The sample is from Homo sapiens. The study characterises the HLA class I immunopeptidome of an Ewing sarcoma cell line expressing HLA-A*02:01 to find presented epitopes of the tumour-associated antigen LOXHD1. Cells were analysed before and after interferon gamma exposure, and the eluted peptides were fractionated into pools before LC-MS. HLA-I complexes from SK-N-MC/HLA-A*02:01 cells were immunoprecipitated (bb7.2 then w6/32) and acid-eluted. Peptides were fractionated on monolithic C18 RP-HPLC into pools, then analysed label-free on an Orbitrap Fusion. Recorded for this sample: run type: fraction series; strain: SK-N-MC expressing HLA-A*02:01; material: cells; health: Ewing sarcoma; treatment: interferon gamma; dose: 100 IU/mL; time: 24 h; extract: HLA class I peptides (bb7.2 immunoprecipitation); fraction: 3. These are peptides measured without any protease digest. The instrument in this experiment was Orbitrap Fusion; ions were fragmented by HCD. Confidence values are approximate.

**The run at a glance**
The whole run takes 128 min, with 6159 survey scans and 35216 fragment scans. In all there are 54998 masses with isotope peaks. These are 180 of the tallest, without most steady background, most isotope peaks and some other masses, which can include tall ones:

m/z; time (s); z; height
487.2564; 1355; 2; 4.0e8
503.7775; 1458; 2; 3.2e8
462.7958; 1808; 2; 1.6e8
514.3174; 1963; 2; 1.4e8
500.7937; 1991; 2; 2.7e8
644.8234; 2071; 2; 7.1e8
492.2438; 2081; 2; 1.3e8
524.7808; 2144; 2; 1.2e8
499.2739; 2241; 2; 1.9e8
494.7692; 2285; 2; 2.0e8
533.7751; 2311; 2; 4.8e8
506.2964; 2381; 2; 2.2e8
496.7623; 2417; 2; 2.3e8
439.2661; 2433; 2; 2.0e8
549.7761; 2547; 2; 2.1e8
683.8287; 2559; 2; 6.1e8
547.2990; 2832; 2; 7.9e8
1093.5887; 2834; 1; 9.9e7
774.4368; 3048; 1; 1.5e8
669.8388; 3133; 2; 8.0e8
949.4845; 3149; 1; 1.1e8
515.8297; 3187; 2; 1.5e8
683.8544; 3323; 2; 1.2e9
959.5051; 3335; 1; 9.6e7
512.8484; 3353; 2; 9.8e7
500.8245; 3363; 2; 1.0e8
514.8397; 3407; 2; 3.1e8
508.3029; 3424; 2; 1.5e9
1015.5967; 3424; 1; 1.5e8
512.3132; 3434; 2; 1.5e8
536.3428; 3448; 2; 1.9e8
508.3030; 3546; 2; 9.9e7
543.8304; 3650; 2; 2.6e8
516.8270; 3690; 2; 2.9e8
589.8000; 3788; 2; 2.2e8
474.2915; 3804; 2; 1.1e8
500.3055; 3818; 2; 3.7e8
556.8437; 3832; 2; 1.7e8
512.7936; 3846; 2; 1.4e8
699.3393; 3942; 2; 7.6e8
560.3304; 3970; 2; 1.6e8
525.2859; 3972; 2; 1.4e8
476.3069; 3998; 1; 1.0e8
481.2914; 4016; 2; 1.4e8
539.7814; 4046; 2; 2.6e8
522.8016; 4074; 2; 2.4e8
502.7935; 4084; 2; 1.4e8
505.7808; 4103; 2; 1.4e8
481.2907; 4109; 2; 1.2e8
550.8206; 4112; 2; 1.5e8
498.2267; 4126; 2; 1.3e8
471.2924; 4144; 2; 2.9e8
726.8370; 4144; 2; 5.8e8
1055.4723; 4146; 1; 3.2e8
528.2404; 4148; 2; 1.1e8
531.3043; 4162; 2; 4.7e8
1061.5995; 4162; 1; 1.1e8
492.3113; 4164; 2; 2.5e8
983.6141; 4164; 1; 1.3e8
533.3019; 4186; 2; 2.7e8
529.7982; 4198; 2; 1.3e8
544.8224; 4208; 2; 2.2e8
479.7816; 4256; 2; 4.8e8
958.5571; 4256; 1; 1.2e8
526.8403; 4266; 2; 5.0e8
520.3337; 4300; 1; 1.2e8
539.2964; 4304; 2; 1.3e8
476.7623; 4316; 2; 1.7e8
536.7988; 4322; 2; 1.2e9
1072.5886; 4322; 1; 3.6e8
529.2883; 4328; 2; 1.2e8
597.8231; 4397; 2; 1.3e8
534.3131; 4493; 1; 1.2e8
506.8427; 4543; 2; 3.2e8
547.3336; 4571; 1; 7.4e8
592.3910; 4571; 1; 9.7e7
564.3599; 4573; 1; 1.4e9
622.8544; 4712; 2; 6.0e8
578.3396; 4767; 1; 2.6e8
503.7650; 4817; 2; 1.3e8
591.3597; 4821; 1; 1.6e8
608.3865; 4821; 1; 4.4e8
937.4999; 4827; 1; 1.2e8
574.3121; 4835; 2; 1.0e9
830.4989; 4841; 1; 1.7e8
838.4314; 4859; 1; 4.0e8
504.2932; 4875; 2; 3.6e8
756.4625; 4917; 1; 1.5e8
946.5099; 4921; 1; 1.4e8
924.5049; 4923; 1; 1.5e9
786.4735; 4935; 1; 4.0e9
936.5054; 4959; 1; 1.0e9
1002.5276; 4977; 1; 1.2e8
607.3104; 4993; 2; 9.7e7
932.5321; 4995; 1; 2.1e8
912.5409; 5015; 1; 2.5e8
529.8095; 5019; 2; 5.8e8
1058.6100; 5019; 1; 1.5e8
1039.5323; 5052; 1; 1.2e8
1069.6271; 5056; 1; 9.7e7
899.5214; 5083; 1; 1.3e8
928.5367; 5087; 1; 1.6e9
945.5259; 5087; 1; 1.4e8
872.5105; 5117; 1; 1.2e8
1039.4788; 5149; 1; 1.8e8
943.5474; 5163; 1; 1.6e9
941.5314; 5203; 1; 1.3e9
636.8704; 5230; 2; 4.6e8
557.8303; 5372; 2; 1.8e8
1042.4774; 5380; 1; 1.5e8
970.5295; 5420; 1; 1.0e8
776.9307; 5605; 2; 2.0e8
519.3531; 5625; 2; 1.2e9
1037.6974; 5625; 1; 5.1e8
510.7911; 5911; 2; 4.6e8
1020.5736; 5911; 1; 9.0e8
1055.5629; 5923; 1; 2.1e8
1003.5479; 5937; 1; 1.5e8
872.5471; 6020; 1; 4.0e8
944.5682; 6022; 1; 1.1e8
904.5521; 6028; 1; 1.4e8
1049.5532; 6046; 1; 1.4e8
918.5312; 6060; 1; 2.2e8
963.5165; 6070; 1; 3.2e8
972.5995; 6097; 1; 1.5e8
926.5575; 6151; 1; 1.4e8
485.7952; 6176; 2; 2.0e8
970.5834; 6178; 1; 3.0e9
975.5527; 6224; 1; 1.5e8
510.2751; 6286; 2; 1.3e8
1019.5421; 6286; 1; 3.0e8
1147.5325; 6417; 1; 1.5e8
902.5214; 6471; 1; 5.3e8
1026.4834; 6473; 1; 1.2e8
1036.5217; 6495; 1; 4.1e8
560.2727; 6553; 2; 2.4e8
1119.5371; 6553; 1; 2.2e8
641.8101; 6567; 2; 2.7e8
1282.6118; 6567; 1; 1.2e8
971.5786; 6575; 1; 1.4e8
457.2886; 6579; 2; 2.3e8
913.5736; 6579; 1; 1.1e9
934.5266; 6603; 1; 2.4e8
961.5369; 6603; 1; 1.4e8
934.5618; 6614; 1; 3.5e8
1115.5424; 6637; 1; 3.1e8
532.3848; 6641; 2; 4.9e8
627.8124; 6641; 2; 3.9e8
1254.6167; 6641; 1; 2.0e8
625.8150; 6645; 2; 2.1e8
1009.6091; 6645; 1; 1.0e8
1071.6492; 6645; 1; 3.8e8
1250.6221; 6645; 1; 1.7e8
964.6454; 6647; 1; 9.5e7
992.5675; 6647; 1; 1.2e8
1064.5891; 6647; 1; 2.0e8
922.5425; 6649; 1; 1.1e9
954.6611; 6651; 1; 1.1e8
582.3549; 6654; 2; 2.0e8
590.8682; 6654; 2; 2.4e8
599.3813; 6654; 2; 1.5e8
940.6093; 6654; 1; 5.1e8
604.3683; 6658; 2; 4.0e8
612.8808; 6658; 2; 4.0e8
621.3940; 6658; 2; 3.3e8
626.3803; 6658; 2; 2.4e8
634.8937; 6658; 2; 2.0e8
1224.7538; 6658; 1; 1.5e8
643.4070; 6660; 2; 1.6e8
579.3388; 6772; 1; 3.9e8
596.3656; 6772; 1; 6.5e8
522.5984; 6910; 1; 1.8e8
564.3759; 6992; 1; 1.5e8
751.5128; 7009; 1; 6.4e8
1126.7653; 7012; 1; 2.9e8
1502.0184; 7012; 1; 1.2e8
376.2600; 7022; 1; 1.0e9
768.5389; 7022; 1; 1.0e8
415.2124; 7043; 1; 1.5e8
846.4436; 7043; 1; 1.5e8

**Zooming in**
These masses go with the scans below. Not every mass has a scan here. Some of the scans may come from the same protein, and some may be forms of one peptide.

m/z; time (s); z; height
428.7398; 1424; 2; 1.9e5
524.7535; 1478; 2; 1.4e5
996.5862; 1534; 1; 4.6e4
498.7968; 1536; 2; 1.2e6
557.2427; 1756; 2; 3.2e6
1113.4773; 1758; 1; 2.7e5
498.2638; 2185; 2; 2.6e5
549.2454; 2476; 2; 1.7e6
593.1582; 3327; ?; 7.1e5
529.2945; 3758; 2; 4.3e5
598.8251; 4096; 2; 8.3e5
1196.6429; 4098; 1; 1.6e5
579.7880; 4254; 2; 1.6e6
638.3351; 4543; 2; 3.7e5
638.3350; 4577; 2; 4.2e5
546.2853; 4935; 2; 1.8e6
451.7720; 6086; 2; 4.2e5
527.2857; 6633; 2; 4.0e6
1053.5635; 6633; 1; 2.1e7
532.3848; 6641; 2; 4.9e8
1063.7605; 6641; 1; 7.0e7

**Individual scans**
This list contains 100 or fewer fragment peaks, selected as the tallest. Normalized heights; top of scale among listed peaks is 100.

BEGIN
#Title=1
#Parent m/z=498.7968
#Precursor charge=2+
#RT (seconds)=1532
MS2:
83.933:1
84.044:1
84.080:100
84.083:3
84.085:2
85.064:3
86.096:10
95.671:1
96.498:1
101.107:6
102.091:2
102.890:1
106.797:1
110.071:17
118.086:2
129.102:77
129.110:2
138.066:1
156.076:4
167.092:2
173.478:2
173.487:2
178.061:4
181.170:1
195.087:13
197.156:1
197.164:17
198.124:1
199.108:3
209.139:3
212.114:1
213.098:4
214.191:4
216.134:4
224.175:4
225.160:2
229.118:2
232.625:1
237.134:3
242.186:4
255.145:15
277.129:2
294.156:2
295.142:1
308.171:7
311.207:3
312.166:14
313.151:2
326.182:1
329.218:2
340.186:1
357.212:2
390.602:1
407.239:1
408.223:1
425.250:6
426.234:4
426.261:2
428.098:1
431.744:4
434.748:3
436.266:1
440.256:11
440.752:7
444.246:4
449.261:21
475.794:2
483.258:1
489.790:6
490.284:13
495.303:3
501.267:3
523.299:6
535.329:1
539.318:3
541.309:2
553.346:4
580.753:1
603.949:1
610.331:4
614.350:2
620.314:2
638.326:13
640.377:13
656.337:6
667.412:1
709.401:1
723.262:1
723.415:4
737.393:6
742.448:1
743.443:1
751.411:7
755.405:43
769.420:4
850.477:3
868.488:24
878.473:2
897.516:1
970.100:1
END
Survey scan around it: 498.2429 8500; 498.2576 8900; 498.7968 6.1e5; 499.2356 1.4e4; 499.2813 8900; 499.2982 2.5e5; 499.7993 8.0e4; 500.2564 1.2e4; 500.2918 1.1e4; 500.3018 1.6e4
Assigned peaks: 118.086 -> y1 +V; 255.145 -> y2 +H; 312.166 -> y3 +G; 425.250 -> y4 +L; 553.346 -> y5 +K; 640.377 -> y6 +S; 755.405 -> y7 +D; 868.488 -> y8 +I; 434.748 -> y8++; 242.186 -> b2 +KI; 357.212 -> b3 +D; 444.246 -> b4 +S; 742.448 -> b7 +KLG; 440.256 -> b8++ +H; 237.134 -> y2-H2O; 294.156 -> y3-H2O; 407.239 -> y4-H2O; 737.393 -> y7-H2O; 850.477 -> y8-H2O; 224.175 -> b2-H2O; 225.160 -> b2-NH3; 340.186 -> b3-NH3; 426.234 -> b4-H2O; 667.412 -> b6-H2O; 431.744 -> b8-NH3++; 101.107 -> a1; 214.191 -> a2; 329.218 -> a3; 489.790 -> prec-H2O++; 490.284 -> prec-NH3++; 308.171 -> internal LGH; 436.266 -> internal KLGH; 84.080 -> imm K-NH3; 86.096 -> imm L/I; 110.071 -> imm H
Leading candidate: KIDSKLGHV
Assignment confidence: 99%
Alternative assignments: nothing close

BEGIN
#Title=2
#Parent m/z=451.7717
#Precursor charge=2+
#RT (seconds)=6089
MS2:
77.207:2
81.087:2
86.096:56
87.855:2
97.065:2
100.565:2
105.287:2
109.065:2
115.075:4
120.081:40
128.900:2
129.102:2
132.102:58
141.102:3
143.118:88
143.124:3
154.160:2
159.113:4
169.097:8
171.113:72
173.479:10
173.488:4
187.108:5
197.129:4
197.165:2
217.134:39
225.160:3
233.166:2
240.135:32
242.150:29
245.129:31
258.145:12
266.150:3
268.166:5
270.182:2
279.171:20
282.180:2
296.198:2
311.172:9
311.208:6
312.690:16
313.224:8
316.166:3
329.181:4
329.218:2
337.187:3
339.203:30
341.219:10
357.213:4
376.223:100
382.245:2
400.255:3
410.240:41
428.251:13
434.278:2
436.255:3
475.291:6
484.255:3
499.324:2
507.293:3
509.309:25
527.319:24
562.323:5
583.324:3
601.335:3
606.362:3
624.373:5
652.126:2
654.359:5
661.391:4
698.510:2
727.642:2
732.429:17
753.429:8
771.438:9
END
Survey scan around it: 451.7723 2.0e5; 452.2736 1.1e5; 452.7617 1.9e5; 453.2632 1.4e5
Assigned peaks: 132.102 -> y1 +L; 279.171 -> y2 +F; 376.223 -> y3 +P; 475.291 -> y4 +V; 562.323 -> y5 +S; 661.391 -> y6 +V; 732.429 -> y7 +A; 171.113 -> b2 +AV; 242.150 -> b3 +A; 341.219 -> b4 +V; 428.251 -> b5 +S; 527.319 -> b6 +V; 624.373 -> b7 +P; 771.438 -> b8 +F; 410.240 -> b5-H2O; 509.309 -> b6-H2O; 606.362 -> b7-H2O; 753.429 -> b8-H2O; 143.118 -> a2; 313.224 -> a4; 400.255 -> a5; 499.324 -> a6; 159.113 -> internal VS-CO; 169.097 -> internal VS-H2O; 187.108 -> internal VS; 197.129 -> internal VP; 217.134 -> internal PF-CO; 240.135 -> internal AVS-H2O; 245.129 -> internal PF; 258.145 -> internal AVS; 270.182 -> internal VAV; 357.213 -> internal VAVS; 86.096 -> imm L/I; 120.081 -> imm F
Leading candidate: AVAVSVPFL
Assignment confidence: 99%
Alternative assignments: nothing close

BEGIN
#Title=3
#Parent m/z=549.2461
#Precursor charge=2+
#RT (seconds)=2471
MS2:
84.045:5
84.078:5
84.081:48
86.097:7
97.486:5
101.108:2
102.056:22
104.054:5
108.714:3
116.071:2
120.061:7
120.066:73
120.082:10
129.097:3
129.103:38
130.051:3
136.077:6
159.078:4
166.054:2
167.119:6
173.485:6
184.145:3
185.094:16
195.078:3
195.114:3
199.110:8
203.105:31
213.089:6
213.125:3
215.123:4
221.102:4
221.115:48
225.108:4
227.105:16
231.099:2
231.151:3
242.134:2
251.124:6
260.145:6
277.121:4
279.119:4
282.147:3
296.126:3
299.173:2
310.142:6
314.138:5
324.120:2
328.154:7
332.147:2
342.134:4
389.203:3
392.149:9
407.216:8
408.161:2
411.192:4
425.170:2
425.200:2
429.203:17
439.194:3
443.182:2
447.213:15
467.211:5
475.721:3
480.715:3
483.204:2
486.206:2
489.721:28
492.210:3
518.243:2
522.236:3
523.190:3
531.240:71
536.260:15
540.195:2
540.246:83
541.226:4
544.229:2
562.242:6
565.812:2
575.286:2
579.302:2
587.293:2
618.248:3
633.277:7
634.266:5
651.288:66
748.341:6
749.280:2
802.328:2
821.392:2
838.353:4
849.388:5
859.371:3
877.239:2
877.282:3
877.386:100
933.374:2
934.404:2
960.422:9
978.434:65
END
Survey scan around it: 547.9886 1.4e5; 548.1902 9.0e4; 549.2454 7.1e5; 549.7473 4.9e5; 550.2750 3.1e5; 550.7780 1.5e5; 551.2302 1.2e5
Assigned peaks: 120.066 -> y1 +T; 221.115 -> y2 +T; 447.213 -> y4 +PE; 562.242 -> y5 +D; 838.353 -> y7 +FE; 260.145 -> b2 +KM; 407.216 -> b3 +F; 536.260 -> b4 +E; 651.288 -> b5 +D; 748.341 -> b6 +P; 877.386 -> b7 +E; 439.194 -> b7++; 978.434 -> b8 +T; 489.721 -> b8++; 102.056 -> y1-H2O; 203.105 -> y2-H2O; 332.147 -> y3-H2O; 429.203 -> y4-H2O; 544.229 -> y5-H2O; 242.134 -> b2-H2O; 389.203 -> b3-H2O; 633.277 -> b5-H2O; 634.266 -> b5-NH3; 859.371 -> b7-H2O; 960.422 -> b8-H2O; 480.715 -> b8-H2O++; 101.108 -> a1; 849.388 -> a7; 540.246 -> prec-H2O++; 185.094 -> internal DP-CO; 199.110 -> internal PE-CO; 213.089 -> internal DP; 227.105 -> internal PE; 231.099 -> internal ET; 251.124 -> internal MF-CO; 277.121 -> internal FE; 279.119 -> internal MF; 310.142 -> internal PET-H2O; 324.120 -> internal EDP-H2O; 328.154 -> internal PET; 342.134 -> internal EDP; 392.149 -> internal FED; 408.161 -> internal MFE; 443.182 -> internal DPET; 523.190 -> internal MFED; 84.045 -> imm E-H2O; 84.081 -> imm K-NH3; 104.054 -> imm M; 120.082 -> imm F
Leading candidate: KMFEDPETT
Assignment confidence: 99%
Alternative assignments: nothing close

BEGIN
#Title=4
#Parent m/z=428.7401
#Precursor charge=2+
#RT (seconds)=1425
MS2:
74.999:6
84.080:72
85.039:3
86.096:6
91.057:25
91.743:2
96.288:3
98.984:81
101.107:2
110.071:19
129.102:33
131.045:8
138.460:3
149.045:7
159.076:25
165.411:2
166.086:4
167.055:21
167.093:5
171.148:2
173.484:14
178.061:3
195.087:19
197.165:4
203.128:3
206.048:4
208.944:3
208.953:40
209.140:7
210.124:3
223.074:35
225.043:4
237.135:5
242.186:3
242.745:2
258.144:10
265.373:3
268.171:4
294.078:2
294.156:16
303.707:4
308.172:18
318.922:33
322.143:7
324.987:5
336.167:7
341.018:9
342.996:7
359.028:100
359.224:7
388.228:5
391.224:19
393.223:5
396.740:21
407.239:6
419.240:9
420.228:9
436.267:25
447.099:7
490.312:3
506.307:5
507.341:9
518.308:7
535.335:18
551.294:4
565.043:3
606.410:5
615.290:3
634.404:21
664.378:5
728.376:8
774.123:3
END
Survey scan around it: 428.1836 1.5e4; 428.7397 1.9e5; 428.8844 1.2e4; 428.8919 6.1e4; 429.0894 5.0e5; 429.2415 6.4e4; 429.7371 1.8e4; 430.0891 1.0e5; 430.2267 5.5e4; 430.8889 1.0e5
Assigned peaks: 223.074 -> y2 +M[+15.9949]G; 322.143 -> y3 +V; 615.290 -> y6 +GHV; 728.376 -> y7 +L; 242.186 -> b2 +KL; 436.267 -> b4 +GH; 535.335 -> b5 +V; 268.171 -> b5++; 634.404 -> b6 +V; 391.224 -> b7++ +M[+15.9949]; 159.076 -> y2-CH4SO; 258.144 -> y3-CH4SO; 551.294 -> y6-CH4SO; 664.378 -> y7-CH4SO; 419.240 -> b4-NH3; 210.124 -> b4-NH3++; 518.308 -> b5-NH3; 101.107 -> a1; 507.341 -> a5; 606.410 -> a6; 396.740 -> prec-CH4SO++; 420.228 -> prec-NH3++; 294.156 -> internal GHV; 308.172 -> internal LGH; 393.223 -> internal GHVV; 407.239 -> internal LGHV; 84.080 -> imm K-NH3; 86.096 -> imm L/I; 110.071 -> imm H
Leading candidate: KLGHVVM[+15.9949]G
Assignment confidence: 99%
Alternative assignments: nothing close

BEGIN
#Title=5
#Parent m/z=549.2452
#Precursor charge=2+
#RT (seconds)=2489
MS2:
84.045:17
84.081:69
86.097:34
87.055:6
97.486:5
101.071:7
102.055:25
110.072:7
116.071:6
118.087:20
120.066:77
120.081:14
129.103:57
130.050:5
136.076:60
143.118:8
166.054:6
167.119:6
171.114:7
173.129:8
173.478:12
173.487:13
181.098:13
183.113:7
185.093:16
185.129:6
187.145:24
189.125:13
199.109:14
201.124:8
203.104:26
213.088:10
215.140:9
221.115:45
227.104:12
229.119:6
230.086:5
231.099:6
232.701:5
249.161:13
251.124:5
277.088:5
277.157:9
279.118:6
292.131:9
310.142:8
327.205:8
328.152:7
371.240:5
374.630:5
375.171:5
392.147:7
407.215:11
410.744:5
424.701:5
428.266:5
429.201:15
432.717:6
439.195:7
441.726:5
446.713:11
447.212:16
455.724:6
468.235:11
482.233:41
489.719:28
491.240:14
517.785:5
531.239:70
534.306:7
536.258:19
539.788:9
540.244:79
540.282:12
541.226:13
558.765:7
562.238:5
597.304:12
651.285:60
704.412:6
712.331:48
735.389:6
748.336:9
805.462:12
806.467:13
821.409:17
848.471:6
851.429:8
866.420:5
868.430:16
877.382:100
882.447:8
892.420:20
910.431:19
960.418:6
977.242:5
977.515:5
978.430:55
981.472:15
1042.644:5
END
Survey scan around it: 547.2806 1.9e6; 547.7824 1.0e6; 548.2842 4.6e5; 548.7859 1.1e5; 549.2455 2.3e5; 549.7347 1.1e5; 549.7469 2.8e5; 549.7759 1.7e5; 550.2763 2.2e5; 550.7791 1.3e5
Same precursor as scan 3 and at about the same time. Recurring here: that scan's b7, b7++, b8, b8++, y1, y2, y4 and y5.
Assigned peaks: 120.066 -> y1 +T; 221.115 -> y2 +T; 447.212 -> y4 +PE; 562.238 -> y5 +D; 407.215 -> b3 +KMF; 536.258 -> b4 +E; 651.285 -> b5 +D; 748.336 -> b6 +P; 877.382 -> b7 +E; 439.195 -> b7++; 978.430 -> b8 +T; 489.719 -> b8++; 102.055 -> y1-H2O; 203.104 -> y2-H2O; 429.201 -> y4-H2O; 960.418 -> b8-H2O; 540.244 -> prec-H2O++; 310.142 -> internal PET-H2O; 328.152 -> internal PET; 392.147 -> internal FED; 84.045 -> imm E-H2O; 84.081 -> imm K-NH3; 120.081 -> imm F
Leading candidate: KMFEDPETT
Assignment confidence: 99%
Alternative assignments: nothing close
Looks chimeric with: RLPDDDPTAV/2 at m/z 549.78, with 118.087 -> y1; 189.125 -> y2; 597.304 -> b5; 712.331 -> b6; 910.431 -> b8; 981.472 -> b9

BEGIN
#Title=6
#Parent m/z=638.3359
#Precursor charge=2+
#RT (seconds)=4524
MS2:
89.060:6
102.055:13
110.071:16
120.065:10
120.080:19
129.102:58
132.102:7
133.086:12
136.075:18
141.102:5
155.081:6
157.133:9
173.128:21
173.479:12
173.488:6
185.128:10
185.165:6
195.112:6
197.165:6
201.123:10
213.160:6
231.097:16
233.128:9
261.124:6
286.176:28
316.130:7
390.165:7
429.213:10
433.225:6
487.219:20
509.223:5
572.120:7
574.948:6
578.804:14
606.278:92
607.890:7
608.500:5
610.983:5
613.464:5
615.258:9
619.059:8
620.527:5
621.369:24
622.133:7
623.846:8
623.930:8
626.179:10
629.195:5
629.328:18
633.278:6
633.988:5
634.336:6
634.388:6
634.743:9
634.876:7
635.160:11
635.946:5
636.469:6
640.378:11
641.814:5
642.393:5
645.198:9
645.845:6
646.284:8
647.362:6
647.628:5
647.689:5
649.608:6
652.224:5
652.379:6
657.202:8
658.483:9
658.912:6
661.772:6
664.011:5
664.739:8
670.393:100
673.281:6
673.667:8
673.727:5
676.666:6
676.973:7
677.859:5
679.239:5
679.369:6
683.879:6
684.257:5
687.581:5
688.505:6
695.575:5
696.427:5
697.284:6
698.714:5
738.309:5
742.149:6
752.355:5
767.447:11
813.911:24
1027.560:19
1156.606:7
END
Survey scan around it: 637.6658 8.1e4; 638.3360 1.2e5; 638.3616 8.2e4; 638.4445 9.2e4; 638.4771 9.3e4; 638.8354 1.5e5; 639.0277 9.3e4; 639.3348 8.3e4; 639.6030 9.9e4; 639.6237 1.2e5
Assigned peaks: 120.065 -> y1 +T; 509.223 -> y4 +PYE; 606.278 -> y5 +P; 670.393 -> b5; 767.447 -> b6 +P; 1027.560 -> b8 +PY; 1156.606 -> b9 +E; 578.804 -> b9++; 102.055 -> y1-H2O; 231.097 -> y2-H2O; 652.379 -> b5-H2O; 642.393 -> a5; 629.328 -> prec-H2O++; 390.165 -> internal PYE; 429.213 -> internal LWE; 487.219 -> internal PPYE; 136.075 -> imm Y
Leading candidate: KLWEIPPYET
Assignment confidence: 90%
Alternative assignments: nothing close

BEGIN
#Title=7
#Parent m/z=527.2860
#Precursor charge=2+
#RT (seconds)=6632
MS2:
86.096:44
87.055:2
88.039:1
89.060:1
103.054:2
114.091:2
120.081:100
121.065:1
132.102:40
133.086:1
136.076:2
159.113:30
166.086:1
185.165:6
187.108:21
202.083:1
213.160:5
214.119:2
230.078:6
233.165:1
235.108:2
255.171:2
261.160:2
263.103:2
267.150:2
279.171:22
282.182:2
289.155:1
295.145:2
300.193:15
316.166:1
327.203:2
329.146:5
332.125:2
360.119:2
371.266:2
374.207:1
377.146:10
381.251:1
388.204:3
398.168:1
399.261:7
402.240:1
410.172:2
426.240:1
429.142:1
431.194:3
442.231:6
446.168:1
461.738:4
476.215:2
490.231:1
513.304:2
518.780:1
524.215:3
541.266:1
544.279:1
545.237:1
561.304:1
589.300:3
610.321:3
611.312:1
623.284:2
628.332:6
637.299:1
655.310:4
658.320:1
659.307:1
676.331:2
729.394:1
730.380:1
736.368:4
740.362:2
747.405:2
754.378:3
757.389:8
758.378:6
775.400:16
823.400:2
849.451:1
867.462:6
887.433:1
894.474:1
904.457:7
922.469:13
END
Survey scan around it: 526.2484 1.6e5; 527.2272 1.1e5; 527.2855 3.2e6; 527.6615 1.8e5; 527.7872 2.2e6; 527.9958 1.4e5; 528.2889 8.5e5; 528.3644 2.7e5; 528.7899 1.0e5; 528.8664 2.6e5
Assigned peaks: 132.102 -> y1 +L; 279.171 -> y2 +F; 426.240 -> y3 +F; 541.266 -> y4 +D; 655.310 -> y5 +N; 754.378 -> y6 +V; 867.462 -> y7 +L; 187.108 -> b2 +SV; 300.193 -> b3 +L; 399.261 -> b4 +V; 513.304 -> b5 +N; 628.332 -> b6 +D; 775.400 -> b7 +F; 922.469 -> b8 +F; 114.091 -> y1-H2O; 261.160 -> y2-H2O; 637.299 -> y5-H2O; 736.368 -> y6-H2O; 849.451 -> y7-H2O; 282.182 -> b3-H2O; 381.251 -> b4-H2O; 610.321 -> b6-H2O; 757.389 -> b7-H2O; 758.378 -> b7-NH3; 904.457 -> b8-H2O; 159.113 -> a2; 371.266 -> a4; 747.405 -> a7; 894.474 -> a8; 185.165 -> internal VL-CO; 202.083 -> internal ND-CO; 213.160 -> internal VL; 214.119 -> internal VN; 230.078 -> internal ND; 235.108 -> internal DF-CO; 263.103 -> internal DF; 267.150 -> internal FF-CO; 295.145 -> internal FF; 327.203 -> internal LVN; 329.146 -> internal VND; 377.146 -> internal NDF; 410.172 -> internal DFF; 442.231 -> internal LVND; 476.215 -> internal VNDF; 524.215 -> internal NDFF; 86.096 -> imm L/I; 87.055 -> imm N; 88.039 -> imm D; 120.081 -> imm F
Leading candidate: SVLVNDFFL
Assignment confidence: 99%
Alternative assignments: nothing close

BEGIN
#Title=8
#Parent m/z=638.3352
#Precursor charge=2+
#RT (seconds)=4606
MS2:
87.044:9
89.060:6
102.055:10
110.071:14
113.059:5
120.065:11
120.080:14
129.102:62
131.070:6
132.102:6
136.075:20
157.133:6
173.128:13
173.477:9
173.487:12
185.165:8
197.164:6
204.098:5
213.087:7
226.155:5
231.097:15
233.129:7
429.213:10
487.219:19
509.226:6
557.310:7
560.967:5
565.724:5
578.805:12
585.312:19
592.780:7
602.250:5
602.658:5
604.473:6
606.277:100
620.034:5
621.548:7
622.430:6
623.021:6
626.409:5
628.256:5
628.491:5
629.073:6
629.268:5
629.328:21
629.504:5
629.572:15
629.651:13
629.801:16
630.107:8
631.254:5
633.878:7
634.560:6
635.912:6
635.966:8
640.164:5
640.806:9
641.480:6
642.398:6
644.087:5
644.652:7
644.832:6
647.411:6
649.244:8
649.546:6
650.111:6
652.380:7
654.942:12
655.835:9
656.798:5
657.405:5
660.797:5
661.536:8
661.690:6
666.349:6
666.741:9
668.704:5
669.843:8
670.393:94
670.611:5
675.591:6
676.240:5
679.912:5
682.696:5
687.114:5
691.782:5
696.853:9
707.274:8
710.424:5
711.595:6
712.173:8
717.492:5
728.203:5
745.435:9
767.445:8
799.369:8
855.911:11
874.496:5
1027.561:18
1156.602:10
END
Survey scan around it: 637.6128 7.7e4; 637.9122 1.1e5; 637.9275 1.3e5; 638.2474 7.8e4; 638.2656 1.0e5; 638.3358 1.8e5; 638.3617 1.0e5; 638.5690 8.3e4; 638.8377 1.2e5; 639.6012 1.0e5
The same precursor as scan 6. Recurring here: scan 6's b5, b6, b8, b9, b9++, y1, y4 and y5.
Assigned peaks: 120.065 -> y1 +T; 509.226 -> y4 +PYE; 606.277 -> y5 +P; 557.310 -> b4; 670.393 -> b5 +I; 767.445 -> b6 +P; 1027.561 -> b8 +PY; 1156.602 -> b9 +E; 578.805 -> b9++; 102.055 -> y1-H2O; 231.097 -> y2-H2O; 652.380 -> b5-H2O; 642.398 -> a5; 629.328 -> prec-H2O++; 429.213 -> internal LWE; 487.219 -> internal PPYE; 136.075 -> imm Y
Leading candidate: KLWEIPPYET
Assignment confidence: 99%
Alternative assignments: nothing close

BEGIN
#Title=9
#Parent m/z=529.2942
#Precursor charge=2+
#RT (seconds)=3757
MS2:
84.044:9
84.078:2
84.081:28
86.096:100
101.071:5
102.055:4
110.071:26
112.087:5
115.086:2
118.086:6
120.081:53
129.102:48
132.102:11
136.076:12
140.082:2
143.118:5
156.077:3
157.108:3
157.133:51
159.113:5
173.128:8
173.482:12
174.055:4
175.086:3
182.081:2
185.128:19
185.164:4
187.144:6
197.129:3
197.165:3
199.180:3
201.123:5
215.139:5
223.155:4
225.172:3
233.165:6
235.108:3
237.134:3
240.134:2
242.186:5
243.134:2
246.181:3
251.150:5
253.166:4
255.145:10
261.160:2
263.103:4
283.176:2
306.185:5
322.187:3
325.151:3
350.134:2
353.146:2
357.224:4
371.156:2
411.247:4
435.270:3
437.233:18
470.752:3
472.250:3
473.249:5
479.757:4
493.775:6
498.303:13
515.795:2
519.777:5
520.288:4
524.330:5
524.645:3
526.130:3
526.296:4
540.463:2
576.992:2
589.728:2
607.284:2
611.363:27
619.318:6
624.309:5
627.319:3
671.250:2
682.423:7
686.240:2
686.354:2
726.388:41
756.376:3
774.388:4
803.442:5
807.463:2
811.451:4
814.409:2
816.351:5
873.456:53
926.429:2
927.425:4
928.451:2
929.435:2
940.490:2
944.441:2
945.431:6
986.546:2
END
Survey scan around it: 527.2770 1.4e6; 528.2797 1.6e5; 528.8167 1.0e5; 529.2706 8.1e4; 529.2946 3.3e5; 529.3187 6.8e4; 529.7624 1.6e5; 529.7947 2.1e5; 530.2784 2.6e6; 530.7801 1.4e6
Assigned peaks: 118.086 -> y1 +V; 255.145 -> y2 +H; 411.247 -> y3 +R; 524.330 -> y4 +L; 611.363 -> y5 +S; 306.185 -> y5++; 726.388 -> y6 +D; 873.456 -> y7 +F; 437.233 -> y7++; 986.546 -> y8 +L; 493.775 -> y8++; 185.128 -> b2 +AL; 803.442 -> b7; 470.752 -> b8++ +H; 237.134 -> y2-H2O; 157.133 -> a2; 520.288 -> prec-H2O++; 173.128 -> internal SL-CO; 201.123 -> internal SL; 233.165 -> internal LF-CO; 235.108 -> internal FD-CO; 261.160 -> internal LF; 263.103 -> internal FD; 350.134 -> internal FDS; 357.224 -> internal SLR; 472.250 -> internal DSLR; 86.096 -> imm L/I; 110.071 -> imm H; 112.087 -> imm R-NH3; 120.081 -> imm F
Leading candidate: ALFDSLRHV
Assignment confidence: 99%
Alternative assignments: nothing close

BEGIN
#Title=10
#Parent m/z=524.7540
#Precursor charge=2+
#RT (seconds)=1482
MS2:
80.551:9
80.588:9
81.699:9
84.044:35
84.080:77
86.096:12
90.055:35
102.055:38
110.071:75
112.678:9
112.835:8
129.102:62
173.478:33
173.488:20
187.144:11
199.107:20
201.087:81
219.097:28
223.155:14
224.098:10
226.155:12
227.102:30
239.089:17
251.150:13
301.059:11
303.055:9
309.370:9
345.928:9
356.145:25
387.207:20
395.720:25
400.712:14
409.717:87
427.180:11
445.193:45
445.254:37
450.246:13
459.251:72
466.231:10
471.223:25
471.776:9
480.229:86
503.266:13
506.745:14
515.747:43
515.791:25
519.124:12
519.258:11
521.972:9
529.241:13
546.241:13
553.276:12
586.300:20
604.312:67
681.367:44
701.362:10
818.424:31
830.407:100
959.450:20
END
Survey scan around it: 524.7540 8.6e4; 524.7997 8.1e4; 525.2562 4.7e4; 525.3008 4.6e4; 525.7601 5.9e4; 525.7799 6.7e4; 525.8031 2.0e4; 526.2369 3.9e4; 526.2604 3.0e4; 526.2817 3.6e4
Assigned peaks: 90.055 -> y1 +A; 219.097 -> y2 +E; 445.193 -> y4 +PE; 546.241 -> y5 +T; 503.266 -> b4; 604.312 -> b5 +T; 701.362 -> b6 +P; 830.407 -> b7 +E; 959.450 -> b8 +E; 480.229 -> b8++; 201.087 -> y2-H2O; 427.180 -> y4-H2O; 586.300 -> b5-H2O; 471.223 -> b8-H2O++; 515.747 -> prec-H2O++; 356.145 -> internal PEE; 84.044 -> imm E-H2O; 84.080 -> imm K-NH3; 86.096 -> imm L/I; 102.055 -> imm E
Leading candidate: KLNM[+15.9949]TPEEA
Assignment confidence: 99%
Alternative assignments: nothing close

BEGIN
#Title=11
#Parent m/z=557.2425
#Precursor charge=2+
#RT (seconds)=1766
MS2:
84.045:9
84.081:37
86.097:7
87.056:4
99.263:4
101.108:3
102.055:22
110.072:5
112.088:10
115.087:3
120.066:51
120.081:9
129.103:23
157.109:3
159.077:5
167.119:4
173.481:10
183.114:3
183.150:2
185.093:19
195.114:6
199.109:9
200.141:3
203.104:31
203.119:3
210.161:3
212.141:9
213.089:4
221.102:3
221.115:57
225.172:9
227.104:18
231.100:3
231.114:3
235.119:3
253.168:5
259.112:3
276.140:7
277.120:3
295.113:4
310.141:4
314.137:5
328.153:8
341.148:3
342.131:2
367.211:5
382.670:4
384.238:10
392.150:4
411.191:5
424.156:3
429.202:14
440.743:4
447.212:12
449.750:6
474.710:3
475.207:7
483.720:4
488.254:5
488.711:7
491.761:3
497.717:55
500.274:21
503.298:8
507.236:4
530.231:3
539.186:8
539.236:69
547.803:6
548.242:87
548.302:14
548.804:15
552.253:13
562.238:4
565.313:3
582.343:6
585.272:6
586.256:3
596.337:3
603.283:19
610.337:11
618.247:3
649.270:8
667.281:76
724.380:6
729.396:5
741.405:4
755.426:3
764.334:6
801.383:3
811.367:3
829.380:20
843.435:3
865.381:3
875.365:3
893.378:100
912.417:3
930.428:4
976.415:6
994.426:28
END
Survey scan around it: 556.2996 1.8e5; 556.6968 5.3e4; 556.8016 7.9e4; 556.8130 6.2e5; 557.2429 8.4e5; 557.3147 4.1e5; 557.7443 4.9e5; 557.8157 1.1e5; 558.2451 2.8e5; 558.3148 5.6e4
Compared with scan 3, this peptide measures about 15.99 Da heavier. Shared peaks include scan 3's y1, y2, y4 and y5. Moved by the same mass: that scan's b2 to 276.140, b4 to 552.253, b5 to 667.281, b6 to 764.334, b7 to 893.378.
Assigned peaks: 120.066 -> y1 +T; 221.115 -> y2 +T; 447.212 -> y4 +PE; 562.238 -> y5 +D; 276.140 -> b2 +KM[+15.9949]; 552.253 -> b4 +FE; 667.281 -> b5 +D; 764.334 -> b6 +P; 382.670 -> b6++; 893.378 -> b7 +E; 994.426 -> b8 +T; 497.717 -> b8++; 102.055 -> y1-H2O; 203.104 -> y2-H2O; 429.202 -> y4-H2O; 212.141 -> b2-CH4SO; 259.112 -> b2-NH3; 488.254 -> b4-CH4SO; 603.283 -> b5-CH4SO; 649.270 -> b5-H2O; 829.380 -> b7-CH4SO; 875.365 -> b7-H2O; 930.428 -> b8-CH4SO; 976.415 -> b8-H2O; 488.711 -> b8-H2O++; 101.108 -> a1; 865.381 -> a7; 548.242 -> prec-H2O++; 185.093 -> internal DP-CO; 199.109 -> internal PE-CO; 213.089 -> internal DP; 227.104 -> internal PE; 231.100 -> internal ET; 277.120 -> internal FE; 295.113 -> internal M[+15.9949]F; 310.141 -> internal PET-H2O; 328.153 -> internal PET; 342.131 -> internal EDP; 392.150 -> internal FED; 424.156 -> internal M[+15.9949]FE; 539.186 -> internal M[+15.9949]FED; 84.045 -> imm E-H2O; 84.081 -> imm K-NH3; 120.081 -> imm F
Leading candidate: KM[+15.9949]FEDPETT
Assignment confidence: 99%
Alternative assignments: nothing close
Looks chimeric with: RLNPENRTL/2 at m/z 556.81, with 384.238 -> b3; 503.298 -> y4; 610.337 -> b5; 724.380 -> b6; 729.396 -> y6; 843.435 -> y7

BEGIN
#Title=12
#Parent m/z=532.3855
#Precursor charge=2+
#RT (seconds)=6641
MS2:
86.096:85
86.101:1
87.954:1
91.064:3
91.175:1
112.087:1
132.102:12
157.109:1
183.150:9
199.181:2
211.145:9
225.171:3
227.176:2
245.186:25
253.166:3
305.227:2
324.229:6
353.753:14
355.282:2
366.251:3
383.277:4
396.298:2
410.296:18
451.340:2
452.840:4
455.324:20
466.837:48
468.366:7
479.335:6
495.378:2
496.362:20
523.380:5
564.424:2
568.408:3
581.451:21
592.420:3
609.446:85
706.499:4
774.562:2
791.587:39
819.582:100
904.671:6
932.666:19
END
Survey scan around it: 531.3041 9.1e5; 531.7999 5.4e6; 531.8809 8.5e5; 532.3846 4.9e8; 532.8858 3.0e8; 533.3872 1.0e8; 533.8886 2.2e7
Assigned peaks: 132.102 -> y1 +L; 245.186 -> y2 +L; 455.324 -> y4 +PL; 568.408 -> y5 +L; 383.277 -> b3 +RLL; 496.362 -> b4 +L; 609.446 -> b5 +L; 305.227 -> b5++; 706.499 -> b6 +P; 353.753 -> b6++; 819.582 -> b7 +L; 410.296 -> b7++; 932.666 -> b8 +L; 466.837 -> b8++; 227.176 -> y2-H2O; 253.166 -> b2-NH3; 366.251 -> b3-NH3; 479.335 -> b4-NH3; 592.420 -> b5-NH3; 355.282 -> a3; 468.366 -> a4; 581.451 -> a5; 791.587 -> a7; 904.671 -> a8; 523.380 -> prec-H2O++; 183.150 -> internal LP-CO; 211.145 -> internal LP; 324.229 -> internal LLP; 86.096 -> imm L/I; 112.087 -> imm R-NH3
Leading candidate: RLLLLPLLL
Assignment confidence: 99%
Alternative assignments: nothing close

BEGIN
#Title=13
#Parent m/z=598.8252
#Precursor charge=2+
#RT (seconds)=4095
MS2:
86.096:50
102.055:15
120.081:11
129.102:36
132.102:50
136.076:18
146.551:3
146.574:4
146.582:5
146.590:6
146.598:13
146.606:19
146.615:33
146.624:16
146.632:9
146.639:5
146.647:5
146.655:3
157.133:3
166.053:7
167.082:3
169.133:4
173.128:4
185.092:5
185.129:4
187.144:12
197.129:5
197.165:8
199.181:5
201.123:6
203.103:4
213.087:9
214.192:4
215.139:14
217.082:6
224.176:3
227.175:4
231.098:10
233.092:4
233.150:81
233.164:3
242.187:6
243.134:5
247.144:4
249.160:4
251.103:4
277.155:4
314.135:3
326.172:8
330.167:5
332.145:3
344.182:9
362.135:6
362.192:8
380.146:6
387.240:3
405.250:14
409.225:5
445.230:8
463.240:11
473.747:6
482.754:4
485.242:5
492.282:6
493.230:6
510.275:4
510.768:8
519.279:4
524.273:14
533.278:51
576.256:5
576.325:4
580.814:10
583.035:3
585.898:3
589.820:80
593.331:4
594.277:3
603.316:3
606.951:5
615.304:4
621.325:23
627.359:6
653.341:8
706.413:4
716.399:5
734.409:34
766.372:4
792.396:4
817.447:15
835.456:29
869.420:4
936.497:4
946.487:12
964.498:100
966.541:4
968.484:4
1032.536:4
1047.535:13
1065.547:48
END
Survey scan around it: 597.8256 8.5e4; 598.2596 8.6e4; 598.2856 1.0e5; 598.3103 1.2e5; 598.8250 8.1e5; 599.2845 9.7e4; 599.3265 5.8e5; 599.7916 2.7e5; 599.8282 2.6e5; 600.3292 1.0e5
Assigned peaks: 132.102 -> y1 +L; 233.150 -> y2 +T; 362.192 -> y3 +E; 463.240 -> y4 +T; 576.325 -> y5 +L; 792.396 -> y7 +SE; 242.187 -> b2 +KL; 405.250 -> b3 +Y; 492.282 -> b4 +S; 621.325 -> b5 +E; 734.409 -> b6 +L; 835.456 -> b7 +T; 964.498 -> b8 +E; 482.754 -> b8++; 1065.547 -> b9 +T; 533.278 -> b9++; 215.139 -> y2-H2O; 344.182 -> y3-H2O; 445.230 -> y4-H2O; 224.176 -> b2-H2O; 387.240 -> b3-H2O; 603.316 -> b5-H2O; 716.399 -> b6-H2O; 817.447 -> b7-H2O; 409.225 -> b7-H2O++; 946.487 -> b8-H2O; 473.747 -> b8-H2O++; 1047.535 -> b9-H2O; 524.273 -> b9-H2O++; 214.192 -> a2; 593.331 -> a5; 706.413 -> a6; 589.820 -> prec-H2O++; 203.103 -> internal TE-CO; 213.087 -> internal TE-H2O; 217.082 -> internal SE; 231.098 -> internal TE; 233.092 -> internal YS-H2O; 243.134 -> internal EL; 249.160 -> internal LY-CO; 251.103 -> internal YS; 277.155 -> internal LY; 314.135 -> internal TET-H2O; 330.167 -> internal SEL; 332.145 -> internal TET; 362.135 -> internal YSE-H2O; 380.146 -> internal YSE; 493.230 -> internal LYSE; 86.096 -> imm L/I; 102.055 -> imm E; 136.076 -> imm Y
Leading candidate: KLYSELTETL
Assignment confidence: 99%
Alternative assignments: nothing close

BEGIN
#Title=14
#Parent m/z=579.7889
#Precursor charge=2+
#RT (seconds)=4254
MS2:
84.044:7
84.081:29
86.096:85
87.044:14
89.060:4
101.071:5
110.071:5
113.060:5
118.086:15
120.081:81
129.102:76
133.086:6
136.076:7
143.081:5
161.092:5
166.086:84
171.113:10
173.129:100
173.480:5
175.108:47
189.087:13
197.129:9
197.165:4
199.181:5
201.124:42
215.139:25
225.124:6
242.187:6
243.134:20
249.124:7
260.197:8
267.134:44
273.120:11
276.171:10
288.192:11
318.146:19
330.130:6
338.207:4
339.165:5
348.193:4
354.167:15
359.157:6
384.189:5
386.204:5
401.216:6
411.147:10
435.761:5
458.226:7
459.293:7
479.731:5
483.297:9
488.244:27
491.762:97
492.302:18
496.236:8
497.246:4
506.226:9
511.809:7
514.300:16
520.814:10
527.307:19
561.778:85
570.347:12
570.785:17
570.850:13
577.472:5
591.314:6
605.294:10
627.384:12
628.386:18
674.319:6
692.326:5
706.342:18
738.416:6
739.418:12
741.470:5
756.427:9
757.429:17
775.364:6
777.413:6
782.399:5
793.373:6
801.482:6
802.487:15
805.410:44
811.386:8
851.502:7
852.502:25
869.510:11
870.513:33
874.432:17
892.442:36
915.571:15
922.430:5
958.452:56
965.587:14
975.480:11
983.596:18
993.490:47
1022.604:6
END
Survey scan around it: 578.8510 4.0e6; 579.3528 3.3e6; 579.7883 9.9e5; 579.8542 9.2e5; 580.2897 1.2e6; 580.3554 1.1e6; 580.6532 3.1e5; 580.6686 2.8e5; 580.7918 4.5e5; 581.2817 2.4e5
Assigned peaks: 166.086 -> y1 +F; 267.134 -> y2 +T; 354.167 -> y3 +S; 811.386 -> y7; 958.452 -> y8 +F; 479.731 -> y8++; 201.124 -> b2 +SL; 348.193 -> b3 +F; 591.314 -> b5 +KD; 706.342 -> b6 +D; 805.410 -> b7 +V; 892.442 -> b8 +S; 993.490 -> b9 +T; 497.246 -> b9++; 249.124 -> y2-H2O; 793.373 -> y7-H2O; 874.432 -> b8-H2O; 975.480 -> b9-H2O; 488.244 -> b9-H2O++; 173.129 -> a2; 777.413 -> a7; 570.785 -> prec-H2O++; 161.092 -> internal ST-CO; 189.087 -> internal ST; 276.171 -> internal FK; 330.130 -> internal DDV; 359.157 -> internal KDD; 458.226 -> internal KDDV; 506.226 -> internal FKDD; 84.081 -> imm K-NH3; 86.096 -> imm L/I; 120.081 -> imm F
Leading candidate: SLFKDDVSTF
Assignment confidence: 99%
Alternative assignments: nothing close
Looks chimeric with: ELIKSGQLLGV/2 at m/z 578.85, with 118.086 -> y1; 175.108 -> y2; 243.134 -> b2; 288.192 -> y3; 756.427 -> b7; 801.482 -> y8; 869.510 -> b8

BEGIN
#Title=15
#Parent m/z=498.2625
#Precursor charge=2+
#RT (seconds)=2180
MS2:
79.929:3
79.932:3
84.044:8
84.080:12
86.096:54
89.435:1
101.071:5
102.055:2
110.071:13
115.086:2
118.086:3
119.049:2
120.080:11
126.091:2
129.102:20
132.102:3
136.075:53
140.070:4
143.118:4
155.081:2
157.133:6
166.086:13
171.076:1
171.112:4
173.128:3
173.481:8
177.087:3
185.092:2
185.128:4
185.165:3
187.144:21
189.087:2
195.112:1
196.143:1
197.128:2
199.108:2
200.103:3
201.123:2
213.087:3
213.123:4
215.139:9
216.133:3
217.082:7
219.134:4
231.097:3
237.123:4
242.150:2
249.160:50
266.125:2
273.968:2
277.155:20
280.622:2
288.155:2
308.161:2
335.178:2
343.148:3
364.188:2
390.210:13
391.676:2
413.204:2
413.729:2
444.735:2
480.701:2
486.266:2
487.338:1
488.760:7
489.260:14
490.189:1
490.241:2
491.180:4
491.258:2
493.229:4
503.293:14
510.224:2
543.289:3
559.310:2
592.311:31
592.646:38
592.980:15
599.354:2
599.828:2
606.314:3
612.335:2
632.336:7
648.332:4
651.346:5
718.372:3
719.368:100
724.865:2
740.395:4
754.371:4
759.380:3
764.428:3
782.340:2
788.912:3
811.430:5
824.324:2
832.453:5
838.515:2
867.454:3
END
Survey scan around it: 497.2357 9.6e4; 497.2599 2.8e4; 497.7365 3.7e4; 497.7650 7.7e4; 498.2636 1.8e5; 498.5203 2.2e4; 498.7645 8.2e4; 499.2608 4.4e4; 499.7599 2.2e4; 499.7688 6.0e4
Assigned peaks: 177.087 -> y2 +SA; 390.210 -> y4 +GR; 503.293 -> y5 +I; 632.336 -> y6 +E; 719.368 -> y7 +S; 832.453 -> y8 +I; 277.155 -> b2 +YI; 364.188 -> b3 +S; 493.229 -> b4 +E; 606.314 -> b5 +I; 486.266 -> y5-NH3; 308.161 -> y6-NH3++; 444.735 -> b8-H2O++; 249.160 -> a2; 489.260 -> prec-H2O++; 143.118 -> internal IG-CO; 171.112 -> internal IG; 173.128 -> internal IS-CO; 189.087 -> internal SE-CO; 201.123 -> internal IS; 217.082 -> internal SE; 84.044 -> imm E-H2O; 86.096 -> imm L/I; 102.055 -> imm E; 136.075 -> imm Y
Leading candidate: YISEIGRSA
Assignment confidence: 99%
Alternative assignments: nothing close

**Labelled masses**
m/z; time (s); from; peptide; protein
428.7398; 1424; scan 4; KLGHVVM[+15.9949]G; EIF3E
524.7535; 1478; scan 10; KLNM[+15.9949]TPEEA; EIF3E
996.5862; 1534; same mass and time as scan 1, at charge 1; KIDSKLGHV; EIF3E
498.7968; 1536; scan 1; KIDSKLGHV; EIF3E
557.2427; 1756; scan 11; KM[+15.9949]FEDPETT; EIF3E
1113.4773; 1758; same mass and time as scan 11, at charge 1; KM[+15.9949]FEDPETT; EIF3E
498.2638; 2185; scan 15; YISEIGRSA; TAF8
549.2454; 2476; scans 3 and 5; KMFEDPETT; EIF3E
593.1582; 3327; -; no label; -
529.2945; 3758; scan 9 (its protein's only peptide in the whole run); ALFDSLRHV; FAM181B (rests on one peptide)
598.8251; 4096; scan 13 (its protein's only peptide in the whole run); KLYSELTETL; TET2 (rests on one peptide)
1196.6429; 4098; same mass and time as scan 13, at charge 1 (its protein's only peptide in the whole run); KLYSELTETL; TET2 (rests on one peptide)
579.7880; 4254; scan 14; SLFKDDVSTF; TAF8
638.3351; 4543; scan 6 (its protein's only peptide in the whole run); KLWEIPPYET; TMEM131 (rests on one peptide)
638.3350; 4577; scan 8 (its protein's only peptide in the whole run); KLWEIPPYET; TMEM131 (rests on one peptide)
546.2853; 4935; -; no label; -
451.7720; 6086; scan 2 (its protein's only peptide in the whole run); AVAVSVPFL; ADAM22 (rests on one peptide)
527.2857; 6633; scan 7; SVLVNDFFL; EIF3E
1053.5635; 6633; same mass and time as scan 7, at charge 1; SVLVNDFFL; EIF3E
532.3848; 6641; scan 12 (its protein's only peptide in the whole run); RLLLLPLLL; PRDX4 (or a close relative) (rests on one peptide)
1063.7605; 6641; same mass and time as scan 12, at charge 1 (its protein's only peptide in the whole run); RLLLLPLLL; PRDX4 (or a close relative) (rests on one peptide)

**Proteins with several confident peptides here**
- Scans 1, 3, 4, 5, 7, 10 and 11: 5 peptides of Eukaryotic translation initiation factor 3 subunit E (EIF3E, P60228). These scans cover residues 93-101, 317-325, 359-367 and 383-394 of its 445 residues.
- Scans 14 and 15: 2 peptides of Transcription initiation factor TFIID subunit 8 (TAF8, Q7Z7C8). These scans cover residues 68-76 and 202-211 of its 310 residues.